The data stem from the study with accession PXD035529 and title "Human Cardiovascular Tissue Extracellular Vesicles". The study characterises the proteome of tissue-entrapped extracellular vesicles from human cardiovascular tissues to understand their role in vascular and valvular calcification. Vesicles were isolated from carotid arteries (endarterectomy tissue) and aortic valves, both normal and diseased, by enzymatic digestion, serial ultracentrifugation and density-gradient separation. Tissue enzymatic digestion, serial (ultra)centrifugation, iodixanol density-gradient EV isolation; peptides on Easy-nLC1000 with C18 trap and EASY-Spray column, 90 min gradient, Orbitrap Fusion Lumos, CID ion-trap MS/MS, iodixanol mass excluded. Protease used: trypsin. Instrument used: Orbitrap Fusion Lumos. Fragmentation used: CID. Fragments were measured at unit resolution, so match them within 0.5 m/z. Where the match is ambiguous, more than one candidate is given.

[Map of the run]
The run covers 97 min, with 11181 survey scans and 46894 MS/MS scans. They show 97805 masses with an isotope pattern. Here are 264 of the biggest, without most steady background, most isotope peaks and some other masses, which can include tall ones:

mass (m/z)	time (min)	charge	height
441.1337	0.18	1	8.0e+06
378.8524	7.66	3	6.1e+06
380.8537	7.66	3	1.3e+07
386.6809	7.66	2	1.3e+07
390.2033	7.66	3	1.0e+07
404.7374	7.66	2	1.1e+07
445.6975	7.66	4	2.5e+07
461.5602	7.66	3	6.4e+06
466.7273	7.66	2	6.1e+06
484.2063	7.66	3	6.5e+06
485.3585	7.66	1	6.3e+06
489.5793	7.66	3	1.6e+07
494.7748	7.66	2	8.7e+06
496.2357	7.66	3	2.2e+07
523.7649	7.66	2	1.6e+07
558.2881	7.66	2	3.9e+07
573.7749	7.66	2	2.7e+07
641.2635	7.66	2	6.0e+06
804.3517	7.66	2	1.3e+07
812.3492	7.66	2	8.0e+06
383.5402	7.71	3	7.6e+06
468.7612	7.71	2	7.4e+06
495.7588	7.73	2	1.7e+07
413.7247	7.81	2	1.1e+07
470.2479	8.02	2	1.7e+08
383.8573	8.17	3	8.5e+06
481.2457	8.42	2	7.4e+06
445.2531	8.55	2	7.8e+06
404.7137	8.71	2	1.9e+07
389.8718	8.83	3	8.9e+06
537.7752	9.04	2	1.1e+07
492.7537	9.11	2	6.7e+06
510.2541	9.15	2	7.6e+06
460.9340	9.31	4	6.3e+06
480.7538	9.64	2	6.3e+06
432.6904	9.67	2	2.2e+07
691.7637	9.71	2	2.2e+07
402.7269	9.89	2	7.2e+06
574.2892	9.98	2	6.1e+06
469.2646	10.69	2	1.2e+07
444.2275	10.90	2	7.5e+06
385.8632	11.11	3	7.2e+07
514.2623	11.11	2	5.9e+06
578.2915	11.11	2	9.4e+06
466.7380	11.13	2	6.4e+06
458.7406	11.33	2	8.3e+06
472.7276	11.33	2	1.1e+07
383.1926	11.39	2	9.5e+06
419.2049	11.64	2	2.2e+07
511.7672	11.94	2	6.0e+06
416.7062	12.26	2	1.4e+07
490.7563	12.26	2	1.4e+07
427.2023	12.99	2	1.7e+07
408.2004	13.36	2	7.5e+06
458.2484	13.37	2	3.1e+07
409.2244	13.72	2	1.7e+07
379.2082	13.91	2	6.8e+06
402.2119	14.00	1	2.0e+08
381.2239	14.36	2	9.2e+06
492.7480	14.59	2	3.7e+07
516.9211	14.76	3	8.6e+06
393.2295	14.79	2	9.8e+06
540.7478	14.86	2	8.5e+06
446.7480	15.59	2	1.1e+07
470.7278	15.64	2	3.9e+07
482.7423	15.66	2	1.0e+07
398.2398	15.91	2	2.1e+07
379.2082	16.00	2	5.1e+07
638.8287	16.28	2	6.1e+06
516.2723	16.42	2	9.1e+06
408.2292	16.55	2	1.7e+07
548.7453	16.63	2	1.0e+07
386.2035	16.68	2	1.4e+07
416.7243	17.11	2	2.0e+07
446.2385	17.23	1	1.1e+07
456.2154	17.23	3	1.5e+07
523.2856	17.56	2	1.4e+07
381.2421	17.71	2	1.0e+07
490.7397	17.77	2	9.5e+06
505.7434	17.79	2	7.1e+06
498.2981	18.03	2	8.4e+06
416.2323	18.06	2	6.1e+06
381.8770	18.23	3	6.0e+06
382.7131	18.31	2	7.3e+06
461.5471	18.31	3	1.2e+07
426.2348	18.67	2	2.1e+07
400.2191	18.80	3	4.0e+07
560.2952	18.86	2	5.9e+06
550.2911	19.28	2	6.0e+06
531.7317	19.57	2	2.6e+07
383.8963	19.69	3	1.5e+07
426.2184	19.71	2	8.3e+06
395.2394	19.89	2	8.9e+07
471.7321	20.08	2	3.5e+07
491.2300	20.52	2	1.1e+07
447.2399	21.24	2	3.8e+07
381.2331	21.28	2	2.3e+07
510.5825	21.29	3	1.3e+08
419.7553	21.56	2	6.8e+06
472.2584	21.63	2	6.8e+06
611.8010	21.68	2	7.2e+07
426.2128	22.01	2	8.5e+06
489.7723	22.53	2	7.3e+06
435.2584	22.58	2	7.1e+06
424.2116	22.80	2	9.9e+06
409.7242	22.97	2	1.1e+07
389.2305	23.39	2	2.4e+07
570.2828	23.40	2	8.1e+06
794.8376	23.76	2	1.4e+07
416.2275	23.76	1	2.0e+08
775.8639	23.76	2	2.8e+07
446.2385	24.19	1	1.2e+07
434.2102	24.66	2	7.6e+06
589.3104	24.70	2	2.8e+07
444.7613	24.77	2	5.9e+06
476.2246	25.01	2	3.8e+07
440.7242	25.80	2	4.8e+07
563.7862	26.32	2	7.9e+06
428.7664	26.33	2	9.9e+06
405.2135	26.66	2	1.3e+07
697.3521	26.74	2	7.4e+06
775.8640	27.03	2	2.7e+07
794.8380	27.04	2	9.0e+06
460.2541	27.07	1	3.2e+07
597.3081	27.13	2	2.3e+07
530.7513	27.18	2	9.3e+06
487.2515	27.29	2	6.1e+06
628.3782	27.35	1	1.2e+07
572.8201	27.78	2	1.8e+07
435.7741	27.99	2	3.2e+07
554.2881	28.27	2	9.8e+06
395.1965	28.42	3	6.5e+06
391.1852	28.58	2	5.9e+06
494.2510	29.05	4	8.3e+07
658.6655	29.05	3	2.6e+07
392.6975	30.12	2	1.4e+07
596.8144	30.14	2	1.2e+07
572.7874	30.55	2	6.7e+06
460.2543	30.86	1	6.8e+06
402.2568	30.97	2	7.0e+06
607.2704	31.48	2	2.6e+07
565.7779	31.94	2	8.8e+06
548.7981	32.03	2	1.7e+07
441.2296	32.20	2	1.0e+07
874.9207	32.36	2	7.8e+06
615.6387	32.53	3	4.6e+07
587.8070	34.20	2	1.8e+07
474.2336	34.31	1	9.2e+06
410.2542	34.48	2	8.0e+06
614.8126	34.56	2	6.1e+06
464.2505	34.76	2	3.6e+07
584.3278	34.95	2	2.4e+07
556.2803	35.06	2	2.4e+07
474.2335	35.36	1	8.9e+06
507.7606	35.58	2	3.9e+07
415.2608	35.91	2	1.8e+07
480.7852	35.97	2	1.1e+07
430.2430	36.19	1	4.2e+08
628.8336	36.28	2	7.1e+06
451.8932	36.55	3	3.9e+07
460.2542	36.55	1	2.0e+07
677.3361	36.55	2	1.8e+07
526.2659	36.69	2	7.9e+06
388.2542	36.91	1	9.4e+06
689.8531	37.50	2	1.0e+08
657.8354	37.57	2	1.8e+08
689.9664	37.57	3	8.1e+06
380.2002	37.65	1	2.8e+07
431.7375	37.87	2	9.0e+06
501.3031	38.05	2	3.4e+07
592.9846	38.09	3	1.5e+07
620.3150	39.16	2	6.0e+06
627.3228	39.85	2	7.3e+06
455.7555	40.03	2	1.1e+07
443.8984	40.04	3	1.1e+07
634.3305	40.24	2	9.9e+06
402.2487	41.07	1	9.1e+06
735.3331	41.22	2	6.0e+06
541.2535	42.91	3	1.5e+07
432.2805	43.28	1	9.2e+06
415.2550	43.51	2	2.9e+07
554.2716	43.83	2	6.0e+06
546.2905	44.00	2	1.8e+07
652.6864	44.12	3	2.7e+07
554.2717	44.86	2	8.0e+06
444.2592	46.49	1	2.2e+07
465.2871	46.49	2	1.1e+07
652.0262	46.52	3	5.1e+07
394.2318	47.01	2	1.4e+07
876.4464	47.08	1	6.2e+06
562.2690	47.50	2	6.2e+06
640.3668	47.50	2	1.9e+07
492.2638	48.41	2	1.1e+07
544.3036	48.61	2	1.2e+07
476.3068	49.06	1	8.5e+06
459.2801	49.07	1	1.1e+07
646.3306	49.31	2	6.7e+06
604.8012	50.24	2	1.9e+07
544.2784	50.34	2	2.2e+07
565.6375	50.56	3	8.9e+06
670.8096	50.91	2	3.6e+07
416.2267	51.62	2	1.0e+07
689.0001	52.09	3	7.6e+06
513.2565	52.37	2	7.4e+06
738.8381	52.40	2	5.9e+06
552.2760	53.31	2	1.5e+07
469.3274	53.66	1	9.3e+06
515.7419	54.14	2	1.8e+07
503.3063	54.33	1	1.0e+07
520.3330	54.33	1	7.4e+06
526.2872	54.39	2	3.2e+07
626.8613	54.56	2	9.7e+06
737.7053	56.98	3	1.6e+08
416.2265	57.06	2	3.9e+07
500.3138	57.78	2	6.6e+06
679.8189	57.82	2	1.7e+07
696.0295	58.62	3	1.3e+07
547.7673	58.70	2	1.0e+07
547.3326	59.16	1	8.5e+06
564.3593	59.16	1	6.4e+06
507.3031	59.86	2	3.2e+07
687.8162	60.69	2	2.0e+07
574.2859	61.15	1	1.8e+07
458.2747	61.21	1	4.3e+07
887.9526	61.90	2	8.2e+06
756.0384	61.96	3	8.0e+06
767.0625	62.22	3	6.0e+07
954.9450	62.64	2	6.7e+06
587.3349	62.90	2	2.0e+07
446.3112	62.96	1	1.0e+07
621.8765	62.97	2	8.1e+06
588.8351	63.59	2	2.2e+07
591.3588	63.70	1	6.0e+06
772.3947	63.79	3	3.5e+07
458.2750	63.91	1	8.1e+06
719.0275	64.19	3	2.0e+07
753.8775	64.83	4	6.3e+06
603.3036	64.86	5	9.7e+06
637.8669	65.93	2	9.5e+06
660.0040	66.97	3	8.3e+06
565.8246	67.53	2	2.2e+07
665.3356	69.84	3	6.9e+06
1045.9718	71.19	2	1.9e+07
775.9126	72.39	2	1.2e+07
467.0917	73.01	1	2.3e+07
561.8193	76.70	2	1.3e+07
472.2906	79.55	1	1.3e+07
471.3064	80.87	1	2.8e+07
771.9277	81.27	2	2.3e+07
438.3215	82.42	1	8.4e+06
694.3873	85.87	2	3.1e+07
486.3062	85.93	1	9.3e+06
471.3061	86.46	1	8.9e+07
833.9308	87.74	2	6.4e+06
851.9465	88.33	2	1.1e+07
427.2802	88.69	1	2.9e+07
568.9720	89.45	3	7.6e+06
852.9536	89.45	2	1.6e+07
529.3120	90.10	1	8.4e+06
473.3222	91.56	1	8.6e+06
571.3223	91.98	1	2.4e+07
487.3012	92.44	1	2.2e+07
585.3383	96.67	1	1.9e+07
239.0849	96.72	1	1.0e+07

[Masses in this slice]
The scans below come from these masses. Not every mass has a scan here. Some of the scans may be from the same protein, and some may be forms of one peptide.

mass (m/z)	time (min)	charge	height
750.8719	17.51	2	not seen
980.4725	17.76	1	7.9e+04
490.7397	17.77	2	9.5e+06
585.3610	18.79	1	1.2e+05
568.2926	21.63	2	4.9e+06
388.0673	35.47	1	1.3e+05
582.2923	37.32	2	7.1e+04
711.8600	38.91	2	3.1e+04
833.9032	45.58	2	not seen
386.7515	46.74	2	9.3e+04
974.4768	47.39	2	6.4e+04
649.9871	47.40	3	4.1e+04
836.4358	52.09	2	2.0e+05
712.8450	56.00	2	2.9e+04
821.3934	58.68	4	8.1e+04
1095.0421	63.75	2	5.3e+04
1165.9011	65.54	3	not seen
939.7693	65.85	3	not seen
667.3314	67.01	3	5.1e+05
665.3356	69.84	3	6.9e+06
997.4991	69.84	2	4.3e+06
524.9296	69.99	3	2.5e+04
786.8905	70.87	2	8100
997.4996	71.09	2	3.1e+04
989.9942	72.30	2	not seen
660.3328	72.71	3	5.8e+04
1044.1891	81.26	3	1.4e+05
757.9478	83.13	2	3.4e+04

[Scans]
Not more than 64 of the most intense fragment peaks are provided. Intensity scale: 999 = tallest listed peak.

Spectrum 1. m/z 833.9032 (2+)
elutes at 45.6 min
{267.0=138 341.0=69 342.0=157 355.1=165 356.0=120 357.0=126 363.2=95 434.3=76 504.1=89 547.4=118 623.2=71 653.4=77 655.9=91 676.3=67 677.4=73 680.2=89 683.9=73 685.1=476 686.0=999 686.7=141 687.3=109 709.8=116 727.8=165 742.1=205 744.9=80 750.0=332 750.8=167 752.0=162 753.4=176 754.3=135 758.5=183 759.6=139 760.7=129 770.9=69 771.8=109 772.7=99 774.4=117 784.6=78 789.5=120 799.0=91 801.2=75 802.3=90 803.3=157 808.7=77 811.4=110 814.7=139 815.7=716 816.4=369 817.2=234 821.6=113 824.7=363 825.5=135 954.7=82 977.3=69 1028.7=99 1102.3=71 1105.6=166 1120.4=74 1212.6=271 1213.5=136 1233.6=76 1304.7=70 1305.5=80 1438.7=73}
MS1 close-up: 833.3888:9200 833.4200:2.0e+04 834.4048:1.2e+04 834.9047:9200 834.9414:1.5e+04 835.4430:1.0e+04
Annotated peaks: -
Sequence: unassigned

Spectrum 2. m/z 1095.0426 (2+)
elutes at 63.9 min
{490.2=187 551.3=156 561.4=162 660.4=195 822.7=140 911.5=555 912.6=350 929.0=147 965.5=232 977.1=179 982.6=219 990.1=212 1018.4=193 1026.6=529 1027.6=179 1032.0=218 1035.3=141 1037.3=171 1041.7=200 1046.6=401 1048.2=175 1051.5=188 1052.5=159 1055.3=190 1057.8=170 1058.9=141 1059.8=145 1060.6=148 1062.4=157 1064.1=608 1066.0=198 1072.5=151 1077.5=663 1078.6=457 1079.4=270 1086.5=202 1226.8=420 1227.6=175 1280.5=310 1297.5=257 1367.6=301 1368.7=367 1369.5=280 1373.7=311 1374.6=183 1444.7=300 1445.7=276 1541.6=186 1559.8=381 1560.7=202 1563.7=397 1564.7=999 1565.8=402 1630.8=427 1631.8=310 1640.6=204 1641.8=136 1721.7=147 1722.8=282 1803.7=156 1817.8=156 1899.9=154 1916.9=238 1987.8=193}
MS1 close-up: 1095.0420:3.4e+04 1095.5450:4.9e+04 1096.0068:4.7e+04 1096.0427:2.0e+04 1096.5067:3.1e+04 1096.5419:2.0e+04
Annotated peaks:
y4	490.2
y6	660.4
y12	1367.6
y14	1563.7
y16	1721.7
b8	822.7
Sequence: ILLQGTPVAQM(+31.99)TEDAVDAER
Posterior probability: 0.35
Source protein: Complement C3 (C3, P01024), if the peptide is right

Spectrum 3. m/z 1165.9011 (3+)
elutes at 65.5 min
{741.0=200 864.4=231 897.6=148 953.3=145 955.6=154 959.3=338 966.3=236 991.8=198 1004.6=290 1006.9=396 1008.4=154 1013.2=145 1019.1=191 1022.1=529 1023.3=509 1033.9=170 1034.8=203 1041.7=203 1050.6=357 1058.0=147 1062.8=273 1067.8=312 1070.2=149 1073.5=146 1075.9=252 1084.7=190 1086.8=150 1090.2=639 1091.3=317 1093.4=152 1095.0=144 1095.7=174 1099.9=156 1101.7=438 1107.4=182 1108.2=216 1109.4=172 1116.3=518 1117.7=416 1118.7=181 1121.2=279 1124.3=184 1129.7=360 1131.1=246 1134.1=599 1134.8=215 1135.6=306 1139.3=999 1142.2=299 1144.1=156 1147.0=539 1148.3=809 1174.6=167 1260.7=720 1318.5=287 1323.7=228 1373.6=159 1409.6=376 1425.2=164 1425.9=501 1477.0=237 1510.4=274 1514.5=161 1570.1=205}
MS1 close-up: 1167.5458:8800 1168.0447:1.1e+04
Annotated peaks: -
Sequence: no peptide assigned

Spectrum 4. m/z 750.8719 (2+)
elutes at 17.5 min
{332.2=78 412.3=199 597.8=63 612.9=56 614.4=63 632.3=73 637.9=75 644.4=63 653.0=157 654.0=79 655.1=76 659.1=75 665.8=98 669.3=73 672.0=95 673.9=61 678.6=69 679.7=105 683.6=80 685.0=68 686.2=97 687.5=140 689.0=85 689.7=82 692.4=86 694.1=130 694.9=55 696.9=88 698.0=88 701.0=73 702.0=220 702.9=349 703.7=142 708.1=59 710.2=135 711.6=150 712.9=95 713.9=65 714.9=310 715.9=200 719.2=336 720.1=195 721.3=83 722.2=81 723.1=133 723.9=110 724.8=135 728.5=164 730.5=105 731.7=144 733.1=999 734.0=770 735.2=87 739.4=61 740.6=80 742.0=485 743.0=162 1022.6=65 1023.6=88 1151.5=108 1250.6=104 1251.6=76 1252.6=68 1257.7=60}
Annotated peaks:
y9	1022.6
y10	1151.5
y11	1250.6
b3-H2O	332.2
precursor-H2O²⁺	742.0
y11+i	1251.6
Sequence: HLVESTNEM(+31.99)APLK
Posterior probability: 0.40
Source protein: UDP-glucose:glycoprotein glucosyltransferase 1 (UGGT1, Q9NYU2), if the peptide is right

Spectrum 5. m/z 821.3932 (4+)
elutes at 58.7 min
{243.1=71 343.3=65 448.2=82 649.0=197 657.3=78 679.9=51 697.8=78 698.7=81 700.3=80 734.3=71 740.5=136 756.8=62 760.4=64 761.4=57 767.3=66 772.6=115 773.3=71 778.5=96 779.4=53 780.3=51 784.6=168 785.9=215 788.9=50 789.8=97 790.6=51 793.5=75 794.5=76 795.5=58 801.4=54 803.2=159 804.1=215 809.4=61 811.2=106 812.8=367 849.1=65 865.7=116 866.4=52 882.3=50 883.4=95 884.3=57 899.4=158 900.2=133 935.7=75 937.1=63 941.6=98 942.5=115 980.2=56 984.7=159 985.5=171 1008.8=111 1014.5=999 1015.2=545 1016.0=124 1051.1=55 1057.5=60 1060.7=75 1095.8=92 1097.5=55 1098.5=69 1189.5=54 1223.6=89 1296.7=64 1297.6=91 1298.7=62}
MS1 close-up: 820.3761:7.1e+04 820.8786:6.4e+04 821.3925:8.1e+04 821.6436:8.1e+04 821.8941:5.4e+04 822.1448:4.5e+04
Annotated peaks: -
Sequence: no confident match

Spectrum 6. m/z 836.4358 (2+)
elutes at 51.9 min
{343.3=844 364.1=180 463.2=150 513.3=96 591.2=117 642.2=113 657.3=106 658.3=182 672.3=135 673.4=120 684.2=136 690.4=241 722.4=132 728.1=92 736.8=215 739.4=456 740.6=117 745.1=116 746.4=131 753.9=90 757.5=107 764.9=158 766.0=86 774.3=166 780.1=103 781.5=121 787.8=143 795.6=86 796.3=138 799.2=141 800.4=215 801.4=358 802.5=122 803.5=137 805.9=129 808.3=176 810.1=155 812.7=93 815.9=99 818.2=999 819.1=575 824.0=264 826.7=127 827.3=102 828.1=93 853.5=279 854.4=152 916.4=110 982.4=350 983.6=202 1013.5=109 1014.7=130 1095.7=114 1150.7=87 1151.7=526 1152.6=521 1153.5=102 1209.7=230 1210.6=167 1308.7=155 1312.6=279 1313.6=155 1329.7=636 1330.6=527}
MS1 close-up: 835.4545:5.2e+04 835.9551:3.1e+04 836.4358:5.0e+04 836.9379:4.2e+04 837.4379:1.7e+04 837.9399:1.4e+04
Annotated peaks:
y3	343.3
y5	513.3
y7	739.4
y8	853.5
y9	982.4
y10	1095.7
y11	1209.7
y12	1308.7
b3	364.1
b4	463.2
b6	690.4
b12	1329.7
y7-NH3	722.4
b6-H2O	672.3
b7-H2O	801.4
b8-NH3	916.4
b9-NH3	1013.5
b12-NH3	1312.6
precursor-H2O²⁺	827.3
y7+i	740.6
b7-H2O+i	802.5
y8+i	854.4
y9+i	983.6
y11+i	1210.6
b12-NH3+i	1313.6
b12+i	1330.6
Sequence: TVM(+31.99)VNIENPEGIPVK
Posterior probability: 0.90
Source protein: Complement C3 (C3, P01024)

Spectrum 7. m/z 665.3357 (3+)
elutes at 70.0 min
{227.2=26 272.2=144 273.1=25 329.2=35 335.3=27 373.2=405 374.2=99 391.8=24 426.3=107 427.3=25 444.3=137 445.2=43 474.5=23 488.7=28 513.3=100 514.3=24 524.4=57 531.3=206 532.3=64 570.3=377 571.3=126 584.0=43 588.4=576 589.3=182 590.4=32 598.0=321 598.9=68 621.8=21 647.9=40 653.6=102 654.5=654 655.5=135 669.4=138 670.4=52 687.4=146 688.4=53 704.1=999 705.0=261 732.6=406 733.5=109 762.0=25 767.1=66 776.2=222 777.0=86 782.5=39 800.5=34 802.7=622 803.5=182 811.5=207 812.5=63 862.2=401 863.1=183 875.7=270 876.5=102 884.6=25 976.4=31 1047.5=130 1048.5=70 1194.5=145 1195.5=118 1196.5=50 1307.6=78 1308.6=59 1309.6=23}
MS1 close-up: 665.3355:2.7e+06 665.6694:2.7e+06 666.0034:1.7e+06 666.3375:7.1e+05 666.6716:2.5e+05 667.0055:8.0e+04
Annotated peaks:
y2	272.2
y3	373.2
y4	444.3
y5	531.3
y6	588.4
y7	687.4
y8	800.5
y9²⁺	474.5
y16²⁺	884.6
b2	227.2
b8	976.4
b9	1047.5
b9²⁺	524.4
b10	1194.5
b10²⁺	598.0
b11	1307.6
b11²⁺	654.5
b12²⁺	704.1
b13²⁺	732.6
b14²⁺	776.2
b15²⁺	811.5
b16²⁺	862.2
y4-H2O	426.3
y5-H2O	513.3
y6-H2O	570.3
y7-H2O	669.4
y8-H2O	782.5
b14-H2O²⁺	767.1
b15-H2O²⁺	802.7
y3+i	374.2
y4+i	445.2
y5+i	532.3
y6+i	589.3
y7+i	688.4
b9+i	1048.5
b10+i	1195.5
b11+i	1308.6
Sequence: LLEM(+31.99)EEQAAFLVGSATPR
Posterior probability: 0.85
Source protein: Amine oxidase [copper-containing] 3 (AOC3, Q16853)

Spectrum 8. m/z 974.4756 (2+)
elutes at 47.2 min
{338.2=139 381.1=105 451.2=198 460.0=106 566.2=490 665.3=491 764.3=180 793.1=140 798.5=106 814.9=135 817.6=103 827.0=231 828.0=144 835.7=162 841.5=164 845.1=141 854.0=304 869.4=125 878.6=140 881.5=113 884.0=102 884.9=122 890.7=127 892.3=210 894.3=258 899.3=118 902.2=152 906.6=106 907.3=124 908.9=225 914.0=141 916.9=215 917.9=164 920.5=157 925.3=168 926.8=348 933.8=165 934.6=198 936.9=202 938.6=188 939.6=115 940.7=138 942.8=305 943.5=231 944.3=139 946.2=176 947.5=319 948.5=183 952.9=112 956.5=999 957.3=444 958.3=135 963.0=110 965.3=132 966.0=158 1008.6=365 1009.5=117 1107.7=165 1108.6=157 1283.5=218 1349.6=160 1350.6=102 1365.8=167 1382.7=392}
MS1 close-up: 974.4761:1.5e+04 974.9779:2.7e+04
Annotated peaks:
y2	338.2
y3	451.2
y4	566.2
y5	665.3
y6	764.3
y8	1008.6
y11	1349.6
y14²⁺	854.0
b11	1283.5
b12	1382.7
precursor-H2O²⁺	965.3
y8+i	1009.5
y11+i	1350.6
Sequence: LQQTQNQVDEVVDIM(+31.99)R
Posterior probability: 0.85
Source protein: Vesicle-associated membrane protein 3 (VAMP3, Q15836)

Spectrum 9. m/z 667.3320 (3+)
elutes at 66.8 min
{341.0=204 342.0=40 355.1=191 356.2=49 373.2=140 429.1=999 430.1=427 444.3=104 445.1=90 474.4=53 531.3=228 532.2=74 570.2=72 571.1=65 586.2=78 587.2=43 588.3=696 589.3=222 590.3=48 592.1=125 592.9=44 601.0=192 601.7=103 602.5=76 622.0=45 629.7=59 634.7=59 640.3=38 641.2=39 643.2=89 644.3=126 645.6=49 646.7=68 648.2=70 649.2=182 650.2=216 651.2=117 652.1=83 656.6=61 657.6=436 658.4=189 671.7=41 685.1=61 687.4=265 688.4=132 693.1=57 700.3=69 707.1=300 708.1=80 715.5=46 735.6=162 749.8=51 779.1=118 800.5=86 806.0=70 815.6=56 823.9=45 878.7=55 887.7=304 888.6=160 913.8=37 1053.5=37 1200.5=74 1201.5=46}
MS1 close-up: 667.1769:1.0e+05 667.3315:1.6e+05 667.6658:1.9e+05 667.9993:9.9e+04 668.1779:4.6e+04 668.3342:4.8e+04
Relative to scan 7, the neutral mass is about 5.99 Da heavier. The peaks in common include that scan's y3, y4, y5, y6, y7, y8 and y9²⁺. Moved by the same mass, divided by the ion's charge: that scan's b9 to 1053.5, b10 to 1200.5, b10²⁺ to 601.0, b11²⁺ to 657.6, b12²⁺ to 707.1.
Annotated peaks:
y3	373.2
y4	444.3
y5	531.3
y6	588.3
y7	687.4
y8	800.5
y9²⁺	474.4
y16²⁺	887.7
b9	1053.5
b10	1200.5
b10²⁺	601.0
b11²⁺	657.6
b12²⁺	707.1
b13²⁺	735.6
b14²⁺	779.1
y6-H2O	570.2
y5+i	532.2
y6+i	589.3
y7+i	688.4
b10+i	1201.5
Sequence: LLEM(+15.99)EEQAAFLVGSATPR with a sodium ion in place of a proton (+21.982 Da); the site is not settled
Posterior probability: 0.90
Source protein: Amine oxidase [copper-containing] 3 (AOC3, Q16853)

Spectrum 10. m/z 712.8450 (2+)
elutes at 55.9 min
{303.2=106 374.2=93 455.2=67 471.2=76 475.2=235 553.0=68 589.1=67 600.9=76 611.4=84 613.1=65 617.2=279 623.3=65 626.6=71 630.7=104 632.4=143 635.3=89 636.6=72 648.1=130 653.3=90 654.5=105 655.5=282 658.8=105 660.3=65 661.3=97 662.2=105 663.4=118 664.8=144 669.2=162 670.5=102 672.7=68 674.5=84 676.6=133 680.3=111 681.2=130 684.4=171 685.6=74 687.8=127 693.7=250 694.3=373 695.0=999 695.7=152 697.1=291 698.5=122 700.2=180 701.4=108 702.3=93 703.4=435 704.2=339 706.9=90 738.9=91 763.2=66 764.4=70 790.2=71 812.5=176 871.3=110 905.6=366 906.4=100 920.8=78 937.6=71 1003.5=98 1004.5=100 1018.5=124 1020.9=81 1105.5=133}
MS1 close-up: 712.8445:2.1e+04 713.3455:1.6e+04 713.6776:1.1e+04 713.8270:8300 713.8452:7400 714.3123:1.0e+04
Annotated peaks:
y3	303.2
y4	374.2
y5	475.2
y6	661.3
y8	905.6
y9	1018.5
y10	1105.5
y11²⁺	589.1
b6	635.3
b7	764.4
precursor-H2O²⁺	703.4
y8+i	906.4
Sequence: FTASLDEWTAGAR
Posterior probability: 0.99
Source protein: Integrin alpha-10 (ITGA10, O75578)

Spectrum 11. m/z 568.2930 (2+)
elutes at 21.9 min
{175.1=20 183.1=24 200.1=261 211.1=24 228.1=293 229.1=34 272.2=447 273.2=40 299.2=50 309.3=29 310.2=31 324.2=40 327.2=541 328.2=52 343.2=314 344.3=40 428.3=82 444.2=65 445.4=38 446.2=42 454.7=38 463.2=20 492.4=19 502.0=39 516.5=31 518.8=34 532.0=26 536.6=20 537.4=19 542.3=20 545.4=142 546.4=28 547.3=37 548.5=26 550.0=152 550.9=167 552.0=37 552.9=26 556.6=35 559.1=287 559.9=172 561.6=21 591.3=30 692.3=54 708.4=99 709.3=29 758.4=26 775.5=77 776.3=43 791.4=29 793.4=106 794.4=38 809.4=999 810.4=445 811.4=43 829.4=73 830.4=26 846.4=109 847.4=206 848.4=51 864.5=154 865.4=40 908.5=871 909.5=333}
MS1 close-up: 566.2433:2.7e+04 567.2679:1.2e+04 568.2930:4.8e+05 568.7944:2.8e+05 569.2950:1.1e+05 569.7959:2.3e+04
Annotated peaks:
y1	175.1
y2	272.2
y3	343.2
y4	444.2
y5	545.4
y6	708.4
y7	809.4
y8	908.5
b2	228.1
b3	327.2
b4	428.3
b5	591.3
b6	692.3
b7	793.4
b8	864.5
y7-H2O	791.4
b2-NH3	211.1
b3-H2O	309.3
b3-NH3	310.2
b8-H2O	846.4
b8-NH3	847.4
a2	200.1
a3	299.2
precursor-H2O²⁺	559.1
y5+i	546.4
y6+i	709.3
b7+i	794.4
y7+i	810.4
b8-NH3+i	848.4
b8+i	865.4
y8+i	909.5
Sequence: NLVTM(+31.99)TTAPR
Posterior probability: 0.90
Source protein: Amine oxidase [copper-containing] 3 (AOC3, Q16853)

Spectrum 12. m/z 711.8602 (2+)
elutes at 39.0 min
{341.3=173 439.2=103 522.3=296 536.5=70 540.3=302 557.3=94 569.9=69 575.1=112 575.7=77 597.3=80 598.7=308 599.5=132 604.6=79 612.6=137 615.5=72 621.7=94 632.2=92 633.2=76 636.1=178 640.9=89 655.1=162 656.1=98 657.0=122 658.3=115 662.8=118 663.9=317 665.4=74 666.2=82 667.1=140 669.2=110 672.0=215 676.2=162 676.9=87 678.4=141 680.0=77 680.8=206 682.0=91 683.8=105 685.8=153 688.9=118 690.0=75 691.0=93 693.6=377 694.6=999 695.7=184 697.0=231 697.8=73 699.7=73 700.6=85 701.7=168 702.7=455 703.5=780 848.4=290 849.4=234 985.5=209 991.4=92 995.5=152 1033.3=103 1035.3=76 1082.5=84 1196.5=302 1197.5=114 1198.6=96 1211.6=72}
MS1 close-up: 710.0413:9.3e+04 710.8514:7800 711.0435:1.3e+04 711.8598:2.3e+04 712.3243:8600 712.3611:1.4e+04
Annotated peaks:
y7	848.4
y8	995.5
y9	1082.5
y10	1196.5
y10²⁺	598.7
b3	341.3
b5-H2O	557.3
b6-H2O	658.3
precursor-H2O²⁺	702.7
y10+i	1197.5
Sequence: IINSFTQDDIEK
Posterior probability: 0.99
Source protein: Leptin receptor (LEPR, P48357)

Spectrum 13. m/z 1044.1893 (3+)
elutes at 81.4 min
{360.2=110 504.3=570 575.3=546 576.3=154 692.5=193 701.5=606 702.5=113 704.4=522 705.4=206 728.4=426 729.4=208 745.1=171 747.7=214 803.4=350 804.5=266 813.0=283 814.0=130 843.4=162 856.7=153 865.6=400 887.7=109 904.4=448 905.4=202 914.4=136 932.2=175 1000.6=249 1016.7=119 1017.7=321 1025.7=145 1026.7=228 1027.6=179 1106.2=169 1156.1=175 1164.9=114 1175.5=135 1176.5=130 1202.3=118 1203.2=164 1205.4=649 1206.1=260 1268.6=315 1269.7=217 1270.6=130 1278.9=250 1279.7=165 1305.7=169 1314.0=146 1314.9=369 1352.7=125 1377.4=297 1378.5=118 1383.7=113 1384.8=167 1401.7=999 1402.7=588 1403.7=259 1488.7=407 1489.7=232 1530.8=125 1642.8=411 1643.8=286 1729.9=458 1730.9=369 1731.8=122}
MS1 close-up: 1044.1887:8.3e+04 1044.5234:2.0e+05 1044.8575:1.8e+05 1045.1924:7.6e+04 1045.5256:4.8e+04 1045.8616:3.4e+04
Annotated peaks:
y4	504.3
y5	575.3
y6	704.4
y7	803.4
y8	904.4
y9	1017.7
y11	1175.5
y13	1401.7
y13²⁺	701.5
y14	1488.7
y14²⁺	745.1
y18²⁺	932.2
y23²⁺	1202.3
y27²⁺	1377.4
b7	728.4
b8	843.4
b12	1268.6
b16	1642.8
b17	1729.9
b17²⁺	865.6
b18²⁺	914.4
b23²⁺	1164.9
b25²⁺	1278.9
b26²⁺	1314.0
y13-H2O	1383.7
b3-H2O	360.2
b16-H2O²⁺	813.0
b17-H2O²⁺	856.7
b24-H2O²⁺	1205.4
y5+i	576.3
y6+i	705.4
b7+i	729.4
y8+i	905.4
b12+i	1269.7
y13+i	1402.7
y14+i	1489.7
b16+i	1643.8
b17+i	1730.9
Sequence: YTLPPGVDPTQVSSSLSPEGTLTVEAPM(+31.99)PK
Posterior probability: 0.40
Source protein: Heat shock protein beta-1 (HSPB1, P04792), if the peptide is right

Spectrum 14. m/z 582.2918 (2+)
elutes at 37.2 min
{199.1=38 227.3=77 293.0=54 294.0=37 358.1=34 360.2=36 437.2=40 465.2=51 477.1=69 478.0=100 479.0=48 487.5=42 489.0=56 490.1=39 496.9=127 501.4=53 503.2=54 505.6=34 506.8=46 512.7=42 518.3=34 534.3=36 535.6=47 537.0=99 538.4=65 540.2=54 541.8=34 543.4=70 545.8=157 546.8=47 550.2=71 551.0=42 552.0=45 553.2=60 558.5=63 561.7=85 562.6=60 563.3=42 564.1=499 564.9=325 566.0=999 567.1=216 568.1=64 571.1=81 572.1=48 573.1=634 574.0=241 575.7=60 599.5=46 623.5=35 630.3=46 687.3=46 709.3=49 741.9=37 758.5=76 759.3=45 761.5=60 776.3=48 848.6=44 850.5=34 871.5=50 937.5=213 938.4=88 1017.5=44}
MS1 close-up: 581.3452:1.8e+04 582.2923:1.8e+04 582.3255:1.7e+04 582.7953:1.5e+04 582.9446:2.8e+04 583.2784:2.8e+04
Annotated peaks:
y3	437.2
y5	687.3
y7	937.5
b2	227.3
b4	477.1
b5	564.1
b6-H2O	709.3
a2	199.1
precursor-H2O²⁺	573.1
y7+i	938.4
Sequence: LISYSYM(+31.99)VR
Posterior probability: 0.85
Source protein: Epoxide hydrolase 1 (EPHX1, P07099)

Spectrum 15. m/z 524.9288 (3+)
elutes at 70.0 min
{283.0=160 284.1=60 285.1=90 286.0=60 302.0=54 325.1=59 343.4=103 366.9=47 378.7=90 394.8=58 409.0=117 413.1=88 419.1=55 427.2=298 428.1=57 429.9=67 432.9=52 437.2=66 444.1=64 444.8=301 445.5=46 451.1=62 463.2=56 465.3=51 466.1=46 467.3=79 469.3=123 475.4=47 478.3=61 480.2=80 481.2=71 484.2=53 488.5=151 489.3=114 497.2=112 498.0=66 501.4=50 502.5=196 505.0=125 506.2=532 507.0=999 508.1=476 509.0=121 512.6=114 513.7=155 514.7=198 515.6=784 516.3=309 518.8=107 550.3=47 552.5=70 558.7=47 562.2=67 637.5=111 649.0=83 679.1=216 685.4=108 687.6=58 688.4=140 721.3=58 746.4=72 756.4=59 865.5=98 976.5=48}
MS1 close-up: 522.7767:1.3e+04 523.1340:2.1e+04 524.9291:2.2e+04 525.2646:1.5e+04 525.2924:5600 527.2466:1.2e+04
Annotated peaks:
y3	469.3
y5	685.4
y5²⁺	343.4
y6	756.4
y6²⁺	378.7
b7	746.4
b9²⁺	444.8
b10²⁺	488.5
Sequence: VVIGM(+31.99)DVAASEFFR
Posterior probability: 0.35
Source protein: Alpha-enolase (ENO1, P06733), if the peptide is right

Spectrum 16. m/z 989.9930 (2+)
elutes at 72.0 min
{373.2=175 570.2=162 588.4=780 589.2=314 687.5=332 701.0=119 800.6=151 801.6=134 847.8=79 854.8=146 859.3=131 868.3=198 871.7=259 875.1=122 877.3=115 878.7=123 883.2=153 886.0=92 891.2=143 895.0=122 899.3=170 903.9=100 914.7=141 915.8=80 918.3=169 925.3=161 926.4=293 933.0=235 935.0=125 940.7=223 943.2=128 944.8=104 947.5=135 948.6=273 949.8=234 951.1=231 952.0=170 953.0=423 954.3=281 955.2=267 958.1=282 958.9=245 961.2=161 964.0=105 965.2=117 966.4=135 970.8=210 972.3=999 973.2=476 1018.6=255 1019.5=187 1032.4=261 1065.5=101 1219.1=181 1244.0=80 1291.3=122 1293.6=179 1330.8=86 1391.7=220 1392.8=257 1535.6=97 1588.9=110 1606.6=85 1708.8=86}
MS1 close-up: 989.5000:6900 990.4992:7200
Compared with scan 9, the neutral mass is about 21.00 Da lighter. Shared peaks include that scan's y3, y6, y7 and y8. Shifted by that mass: scan 9's b9 to 1032.4.
Annotated peaks:
y3	373.2
y6	588.4
y7	687.5
y8	800.6
y9	947.5
y10	1018.6
b9	1032.4
b12	1391.7
y6+i	589.2
y10+i	1019.5
Sequence: LLEM(+15.99)EEQ(+0.98)AAFLVGSATPR
Posterior probability: 0.95
Source protein: Amine oxidase [copper-containing] 3 (AOC3, Q16853)

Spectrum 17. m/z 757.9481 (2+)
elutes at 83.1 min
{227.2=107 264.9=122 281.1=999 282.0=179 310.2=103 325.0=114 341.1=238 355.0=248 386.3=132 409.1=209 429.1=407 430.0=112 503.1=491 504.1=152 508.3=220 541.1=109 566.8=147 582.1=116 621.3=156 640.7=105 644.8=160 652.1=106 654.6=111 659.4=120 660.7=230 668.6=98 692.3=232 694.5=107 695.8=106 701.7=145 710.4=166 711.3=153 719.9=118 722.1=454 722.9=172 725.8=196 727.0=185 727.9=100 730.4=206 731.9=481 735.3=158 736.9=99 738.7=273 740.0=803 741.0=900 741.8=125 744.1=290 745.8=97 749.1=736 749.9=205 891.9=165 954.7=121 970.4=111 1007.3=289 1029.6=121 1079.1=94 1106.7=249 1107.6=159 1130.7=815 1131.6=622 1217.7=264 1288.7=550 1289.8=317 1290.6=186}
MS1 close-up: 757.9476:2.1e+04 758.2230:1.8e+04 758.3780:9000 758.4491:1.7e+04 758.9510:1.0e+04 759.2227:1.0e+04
Annotated peaks:
y2	310.2
y3	409.1
y4	508.3
y5	621.3
y10	1130.7
y11	1217.7
y12	1288.7
y12²⁺	644.8
b2	227.2
b7	710.4
b11	1106.7
y6 or b7-H2O	692.3
precursor-H2O²⁺	749.1
b11+i	1107.6
y10+i	1131.6
y12+i	1289.8
Sequence: ILASPVELALVVM(+31.99)K
Posterior probability: 0.90
Source protein: UDP-glucose:glycoprotein glucosyltransferase 1 (UGGT1, Q9NYU2)

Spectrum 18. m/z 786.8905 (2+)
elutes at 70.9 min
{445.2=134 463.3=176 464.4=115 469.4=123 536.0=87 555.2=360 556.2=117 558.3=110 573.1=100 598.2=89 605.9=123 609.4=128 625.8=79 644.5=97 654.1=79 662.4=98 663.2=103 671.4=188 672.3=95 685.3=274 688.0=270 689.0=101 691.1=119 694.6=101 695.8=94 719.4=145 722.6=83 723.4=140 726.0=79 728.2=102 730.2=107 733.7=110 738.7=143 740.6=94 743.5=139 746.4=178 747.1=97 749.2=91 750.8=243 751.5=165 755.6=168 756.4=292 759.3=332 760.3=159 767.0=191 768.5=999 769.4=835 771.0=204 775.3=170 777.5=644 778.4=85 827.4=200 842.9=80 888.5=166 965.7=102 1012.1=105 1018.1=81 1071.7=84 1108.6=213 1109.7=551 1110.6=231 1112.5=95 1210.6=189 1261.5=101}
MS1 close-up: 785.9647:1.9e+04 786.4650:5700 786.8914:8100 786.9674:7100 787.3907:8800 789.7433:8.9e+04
Annotated peaks:
y3	469.4
y4	598.2
y5	685.3
y6	756.4
y7	827.4
y11	1261.5
y12²⁺	688.0
b7	746.4
b9	888.5
precursor-H2O²⁺	777.5
Sequence: VVIGM(+31.99)DVAASEFFR
Posterior probability: 0.85
Source protein: Alpha-enolase (ENO1, P06733)

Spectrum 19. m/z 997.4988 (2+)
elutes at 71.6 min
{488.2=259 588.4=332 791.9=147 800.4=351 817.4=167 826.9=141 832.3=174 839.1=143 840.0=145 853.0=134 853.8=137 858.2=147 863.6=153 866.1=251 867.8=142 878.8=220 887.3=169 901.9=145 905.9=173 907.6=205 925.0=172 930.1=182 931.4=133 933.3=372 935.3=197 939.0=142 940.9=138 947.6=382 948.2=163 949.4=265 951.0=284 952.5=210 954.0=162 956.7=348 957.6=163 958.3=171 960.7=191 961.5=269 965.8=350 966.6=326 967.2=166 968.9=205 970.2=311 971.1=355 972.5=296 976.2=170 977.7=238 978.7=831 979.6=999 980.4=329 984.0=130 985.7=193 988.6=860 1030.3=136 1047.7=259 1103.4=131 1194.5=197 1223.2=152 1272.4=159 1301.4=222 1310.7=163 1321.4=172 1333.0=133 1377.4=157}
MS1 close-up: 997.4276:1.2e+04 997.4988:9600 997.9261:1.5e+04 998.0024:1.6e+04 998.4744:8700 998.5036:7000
Annotated peaks: -
Sequence: no peptide assigned

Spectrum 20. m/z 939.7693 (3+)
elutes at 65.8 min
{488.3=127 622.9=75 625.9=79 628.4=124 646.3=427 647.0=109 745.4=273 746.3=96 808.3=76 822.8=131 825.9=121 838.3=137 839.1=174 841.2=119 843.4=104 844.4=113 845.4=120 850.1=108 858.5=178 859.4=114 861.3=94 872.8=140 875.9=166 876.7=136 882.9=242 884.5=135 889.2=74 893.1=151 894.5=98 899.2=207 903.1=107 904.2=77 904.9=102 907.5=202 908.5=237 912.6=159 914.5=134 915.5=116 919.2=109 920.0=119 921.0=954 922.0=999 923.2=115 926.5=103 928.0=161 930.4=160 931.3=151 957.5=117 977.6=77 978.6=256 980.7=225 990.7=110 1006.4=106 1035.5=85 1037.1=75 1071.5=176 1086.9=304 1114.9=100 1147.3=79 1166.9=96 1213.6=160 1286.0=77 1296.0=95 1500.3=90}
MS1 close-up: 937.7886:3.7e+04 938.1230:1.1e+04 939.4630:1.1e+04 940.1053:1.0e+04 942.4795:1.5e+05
Annotated peaks:
y4	488.3
y6	646.3
y7	745.4
y8	858.5
y9	957.5
b9	926.5
b18²⁺	980.7
b19²⁺	1037.1
b20²⁺	1086.9
y16-H2O²⁺	889.2
b9-H2O	908.5
b17-H2O²⁺	922.0
y7+i	746.3
y8+i	859.4
Sequence: VVDNGLQLSPEDDETTM(+15.99)VLVGTAHNM(+15.99)
Posterior probability: 0.90
Source protein: Calcium homeostasis modulator protein 5 (CALHM5, Q8N5C1)

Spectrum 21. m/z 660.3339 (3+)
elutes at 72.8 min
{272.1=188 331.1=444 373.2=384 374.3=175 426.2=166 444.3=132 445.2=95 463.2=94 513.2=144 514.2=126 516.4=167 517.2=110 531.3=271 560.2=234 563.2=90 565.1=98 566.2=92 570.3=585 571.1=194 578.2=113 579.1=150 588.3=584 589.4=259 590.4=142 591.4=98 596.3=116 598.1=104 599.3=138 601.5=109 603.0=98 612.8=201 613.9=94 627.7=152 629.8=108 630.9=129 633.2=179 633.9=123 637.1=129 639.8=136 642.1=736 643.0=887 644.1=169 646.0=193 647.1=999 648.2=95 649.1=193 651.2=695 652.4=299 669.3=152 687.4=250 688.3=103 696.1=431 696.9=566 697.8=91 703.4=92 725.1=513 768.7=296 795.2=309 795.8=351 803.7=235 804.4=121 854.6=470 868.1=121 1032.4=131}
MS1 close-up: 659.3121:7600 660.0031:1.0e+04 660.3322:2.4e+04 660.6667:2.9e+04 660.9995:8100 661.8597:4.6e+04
Same neutral mass as scan 16, at another charge. The peaks in common include scan 16's b9, y3, y6 and y7.
Annotated peaks:
y2	272.1
y3	373.2
y4	444.3
y5	531.3
y6	588.3
y7	687.4
b9	1032.4
b11²⁺	647.1
b12²⁺	696.1
b13²⁺	725.1
b14²⁺	768.7
b16²⁺	854.6
y4-H2O	426.2
y7-H2O	669.3
b15-H2O²⁺	795.2
y6+i	589.4
y7+i	688.3
Sequence: LLEM(+15.99)EEQ(+0.98)AAFLVGSATPR
Posterior probability: 0.70
Source protein: Amine oxidase [copper-containing] 3 (AOC3, Q16853), if the peptide is right

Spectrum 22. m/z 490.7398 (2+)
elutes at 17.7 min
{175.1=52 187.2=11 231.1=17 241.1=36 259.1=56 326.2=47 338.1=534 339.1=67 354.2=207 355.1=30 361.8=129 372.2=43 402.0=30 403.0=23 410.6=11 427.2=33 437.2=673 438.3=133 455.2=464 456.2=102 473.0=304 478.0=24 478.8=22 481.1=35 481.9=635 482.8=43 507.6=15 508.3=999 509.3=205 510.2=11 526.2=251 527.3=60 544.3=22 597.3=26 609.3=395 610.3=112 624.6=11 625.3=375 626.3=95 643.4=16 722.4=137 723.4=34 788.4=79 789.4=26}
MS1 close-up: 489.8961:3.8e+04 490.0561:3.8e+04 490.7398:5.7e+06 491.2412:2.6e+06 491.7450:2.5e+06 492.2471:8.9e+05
Annotated peaks:
y1	175.1
y2	338.1
y3	437.2
y4	508.3
y5	609.3
y6	722.4
y6²⁺	361.8
b2	259.1
b3	372.2
b5	544.3
b6	643.4
b2-H2O	241.1
b3-H2O	354.2
b4-H2O	455.2
b5-H2O	526.2
b6-H2O	625.3
b7-H2O	788.4
a2	231.1
precursor-H2O²⁺	481.9
y3+i	438.3
b4-H2O+i	456.2
y4+i	509.3
b5-H2O+i	527.3
y5+i	610.3
b6-H2O+i	626.3
y6+i	723.4
b7-H2O+i	789.4
Sequence: EELTAVM(+31.99)R
Posterior probability: 0.90
Source protein: Amine oxidase [copper-containing] 3 (AOC3, Q16853) (or a close relative)

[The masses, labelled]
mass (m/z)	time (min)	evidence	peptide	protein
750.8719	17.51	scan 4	HLVESTNEM(+31.99)APLK (only a guess)	UGGT1, if the peptide is right
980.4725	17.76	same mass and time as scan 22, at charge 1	EELTAVM(+31.99)R	AOC3 (or a close relative)
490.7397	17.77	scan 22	EELTAVM(+31.99)R	AOC3 (or a close relative)
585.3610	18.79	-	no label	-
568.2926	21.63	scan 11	NLVTM(+31.99)TTAPR	AOC3
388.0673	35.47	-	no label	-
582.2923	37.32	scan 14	LISYSYM(+31.99)VR	EPHX1
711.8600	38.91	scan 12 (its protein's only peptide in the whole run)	IINSFTQDDIEK	LEPR (rests on one peptide)
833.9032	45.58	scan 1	no label	-
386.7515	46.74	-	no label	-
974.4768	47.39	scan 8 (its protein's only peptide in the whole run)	LQQTQNQVDEVVDIM(+31.99)R	VAMP3 (rests on one peptide)
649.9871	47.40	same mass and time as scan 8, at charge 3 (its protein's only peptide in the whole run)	LQQTQNQVDEVVDIM(+31.99)R	VAMP3 (rests on one peptide)
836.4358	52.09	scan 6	TVM(+31.99)VNIENPEGIPVK	C3
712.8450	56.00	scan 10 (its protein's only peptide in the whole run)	FTASLDEWTAGAR	ITGA10 (rests on one peptide)
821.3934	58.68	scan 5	no label	-
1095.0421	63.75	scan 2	ILLQGTPVAQM(+31.99)TEDAVDAER (only a guess)	C3, if the peptide is right
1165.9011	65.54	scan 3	no label	-
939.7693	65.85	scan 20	VVDNGLQLSPEDDETTM(+15.99)VLVGTAHNM(+15.99)	CALHM5
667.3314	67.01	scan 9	LLEM(+15.99)EEQAAFLVGSATPR with a sodium ion in place of a proton (+21.982 Da) (unlocalised)	AOC3
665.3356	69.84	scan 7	LLEM(+31.99)EEQAAFLVGSATPR	AOC3
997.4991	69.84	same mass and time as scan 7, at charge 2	LLEM(+31.99)EEQAAFLVGSATPR	AOC3
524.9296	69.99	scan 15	VVIGM(+31.99)DVAASEFFR (only a guess)	ENO1, if the peptide is right
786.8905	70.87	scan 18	VVIGM(+31.99)DVAASEFFR	ENO1
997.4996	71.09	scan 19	no label	-
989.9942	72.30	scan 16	LLEM(+15.99)EEQ(+0.98)AAFLVGSATPR	AOC3
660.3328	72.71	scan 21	LLEM(+15.99)EEQ(+0.98)AAFLVGSATPR (uncertain)	AOC3, if the peptide is right
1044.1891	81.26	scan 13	YTLPPGVDPTQVSSSLSPEGTLTVEAPM(+31.99)PK (only a guess)	HSPB1, if the peptide is right
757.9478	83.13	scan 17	ILASPVELALVVM(+31.99)K	UGGT1

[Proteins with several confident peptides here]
- Scans 7, 9, 11, 16 and 22: 3 peptides of Amine oxidase [copper-containing] 3 (AOC3, Q16853). These scans cover residues 66-73, 207-216 and 568-585 of its 763 residues. 1 of the peptides could also come from a close relative. Scan 21 may belong here too.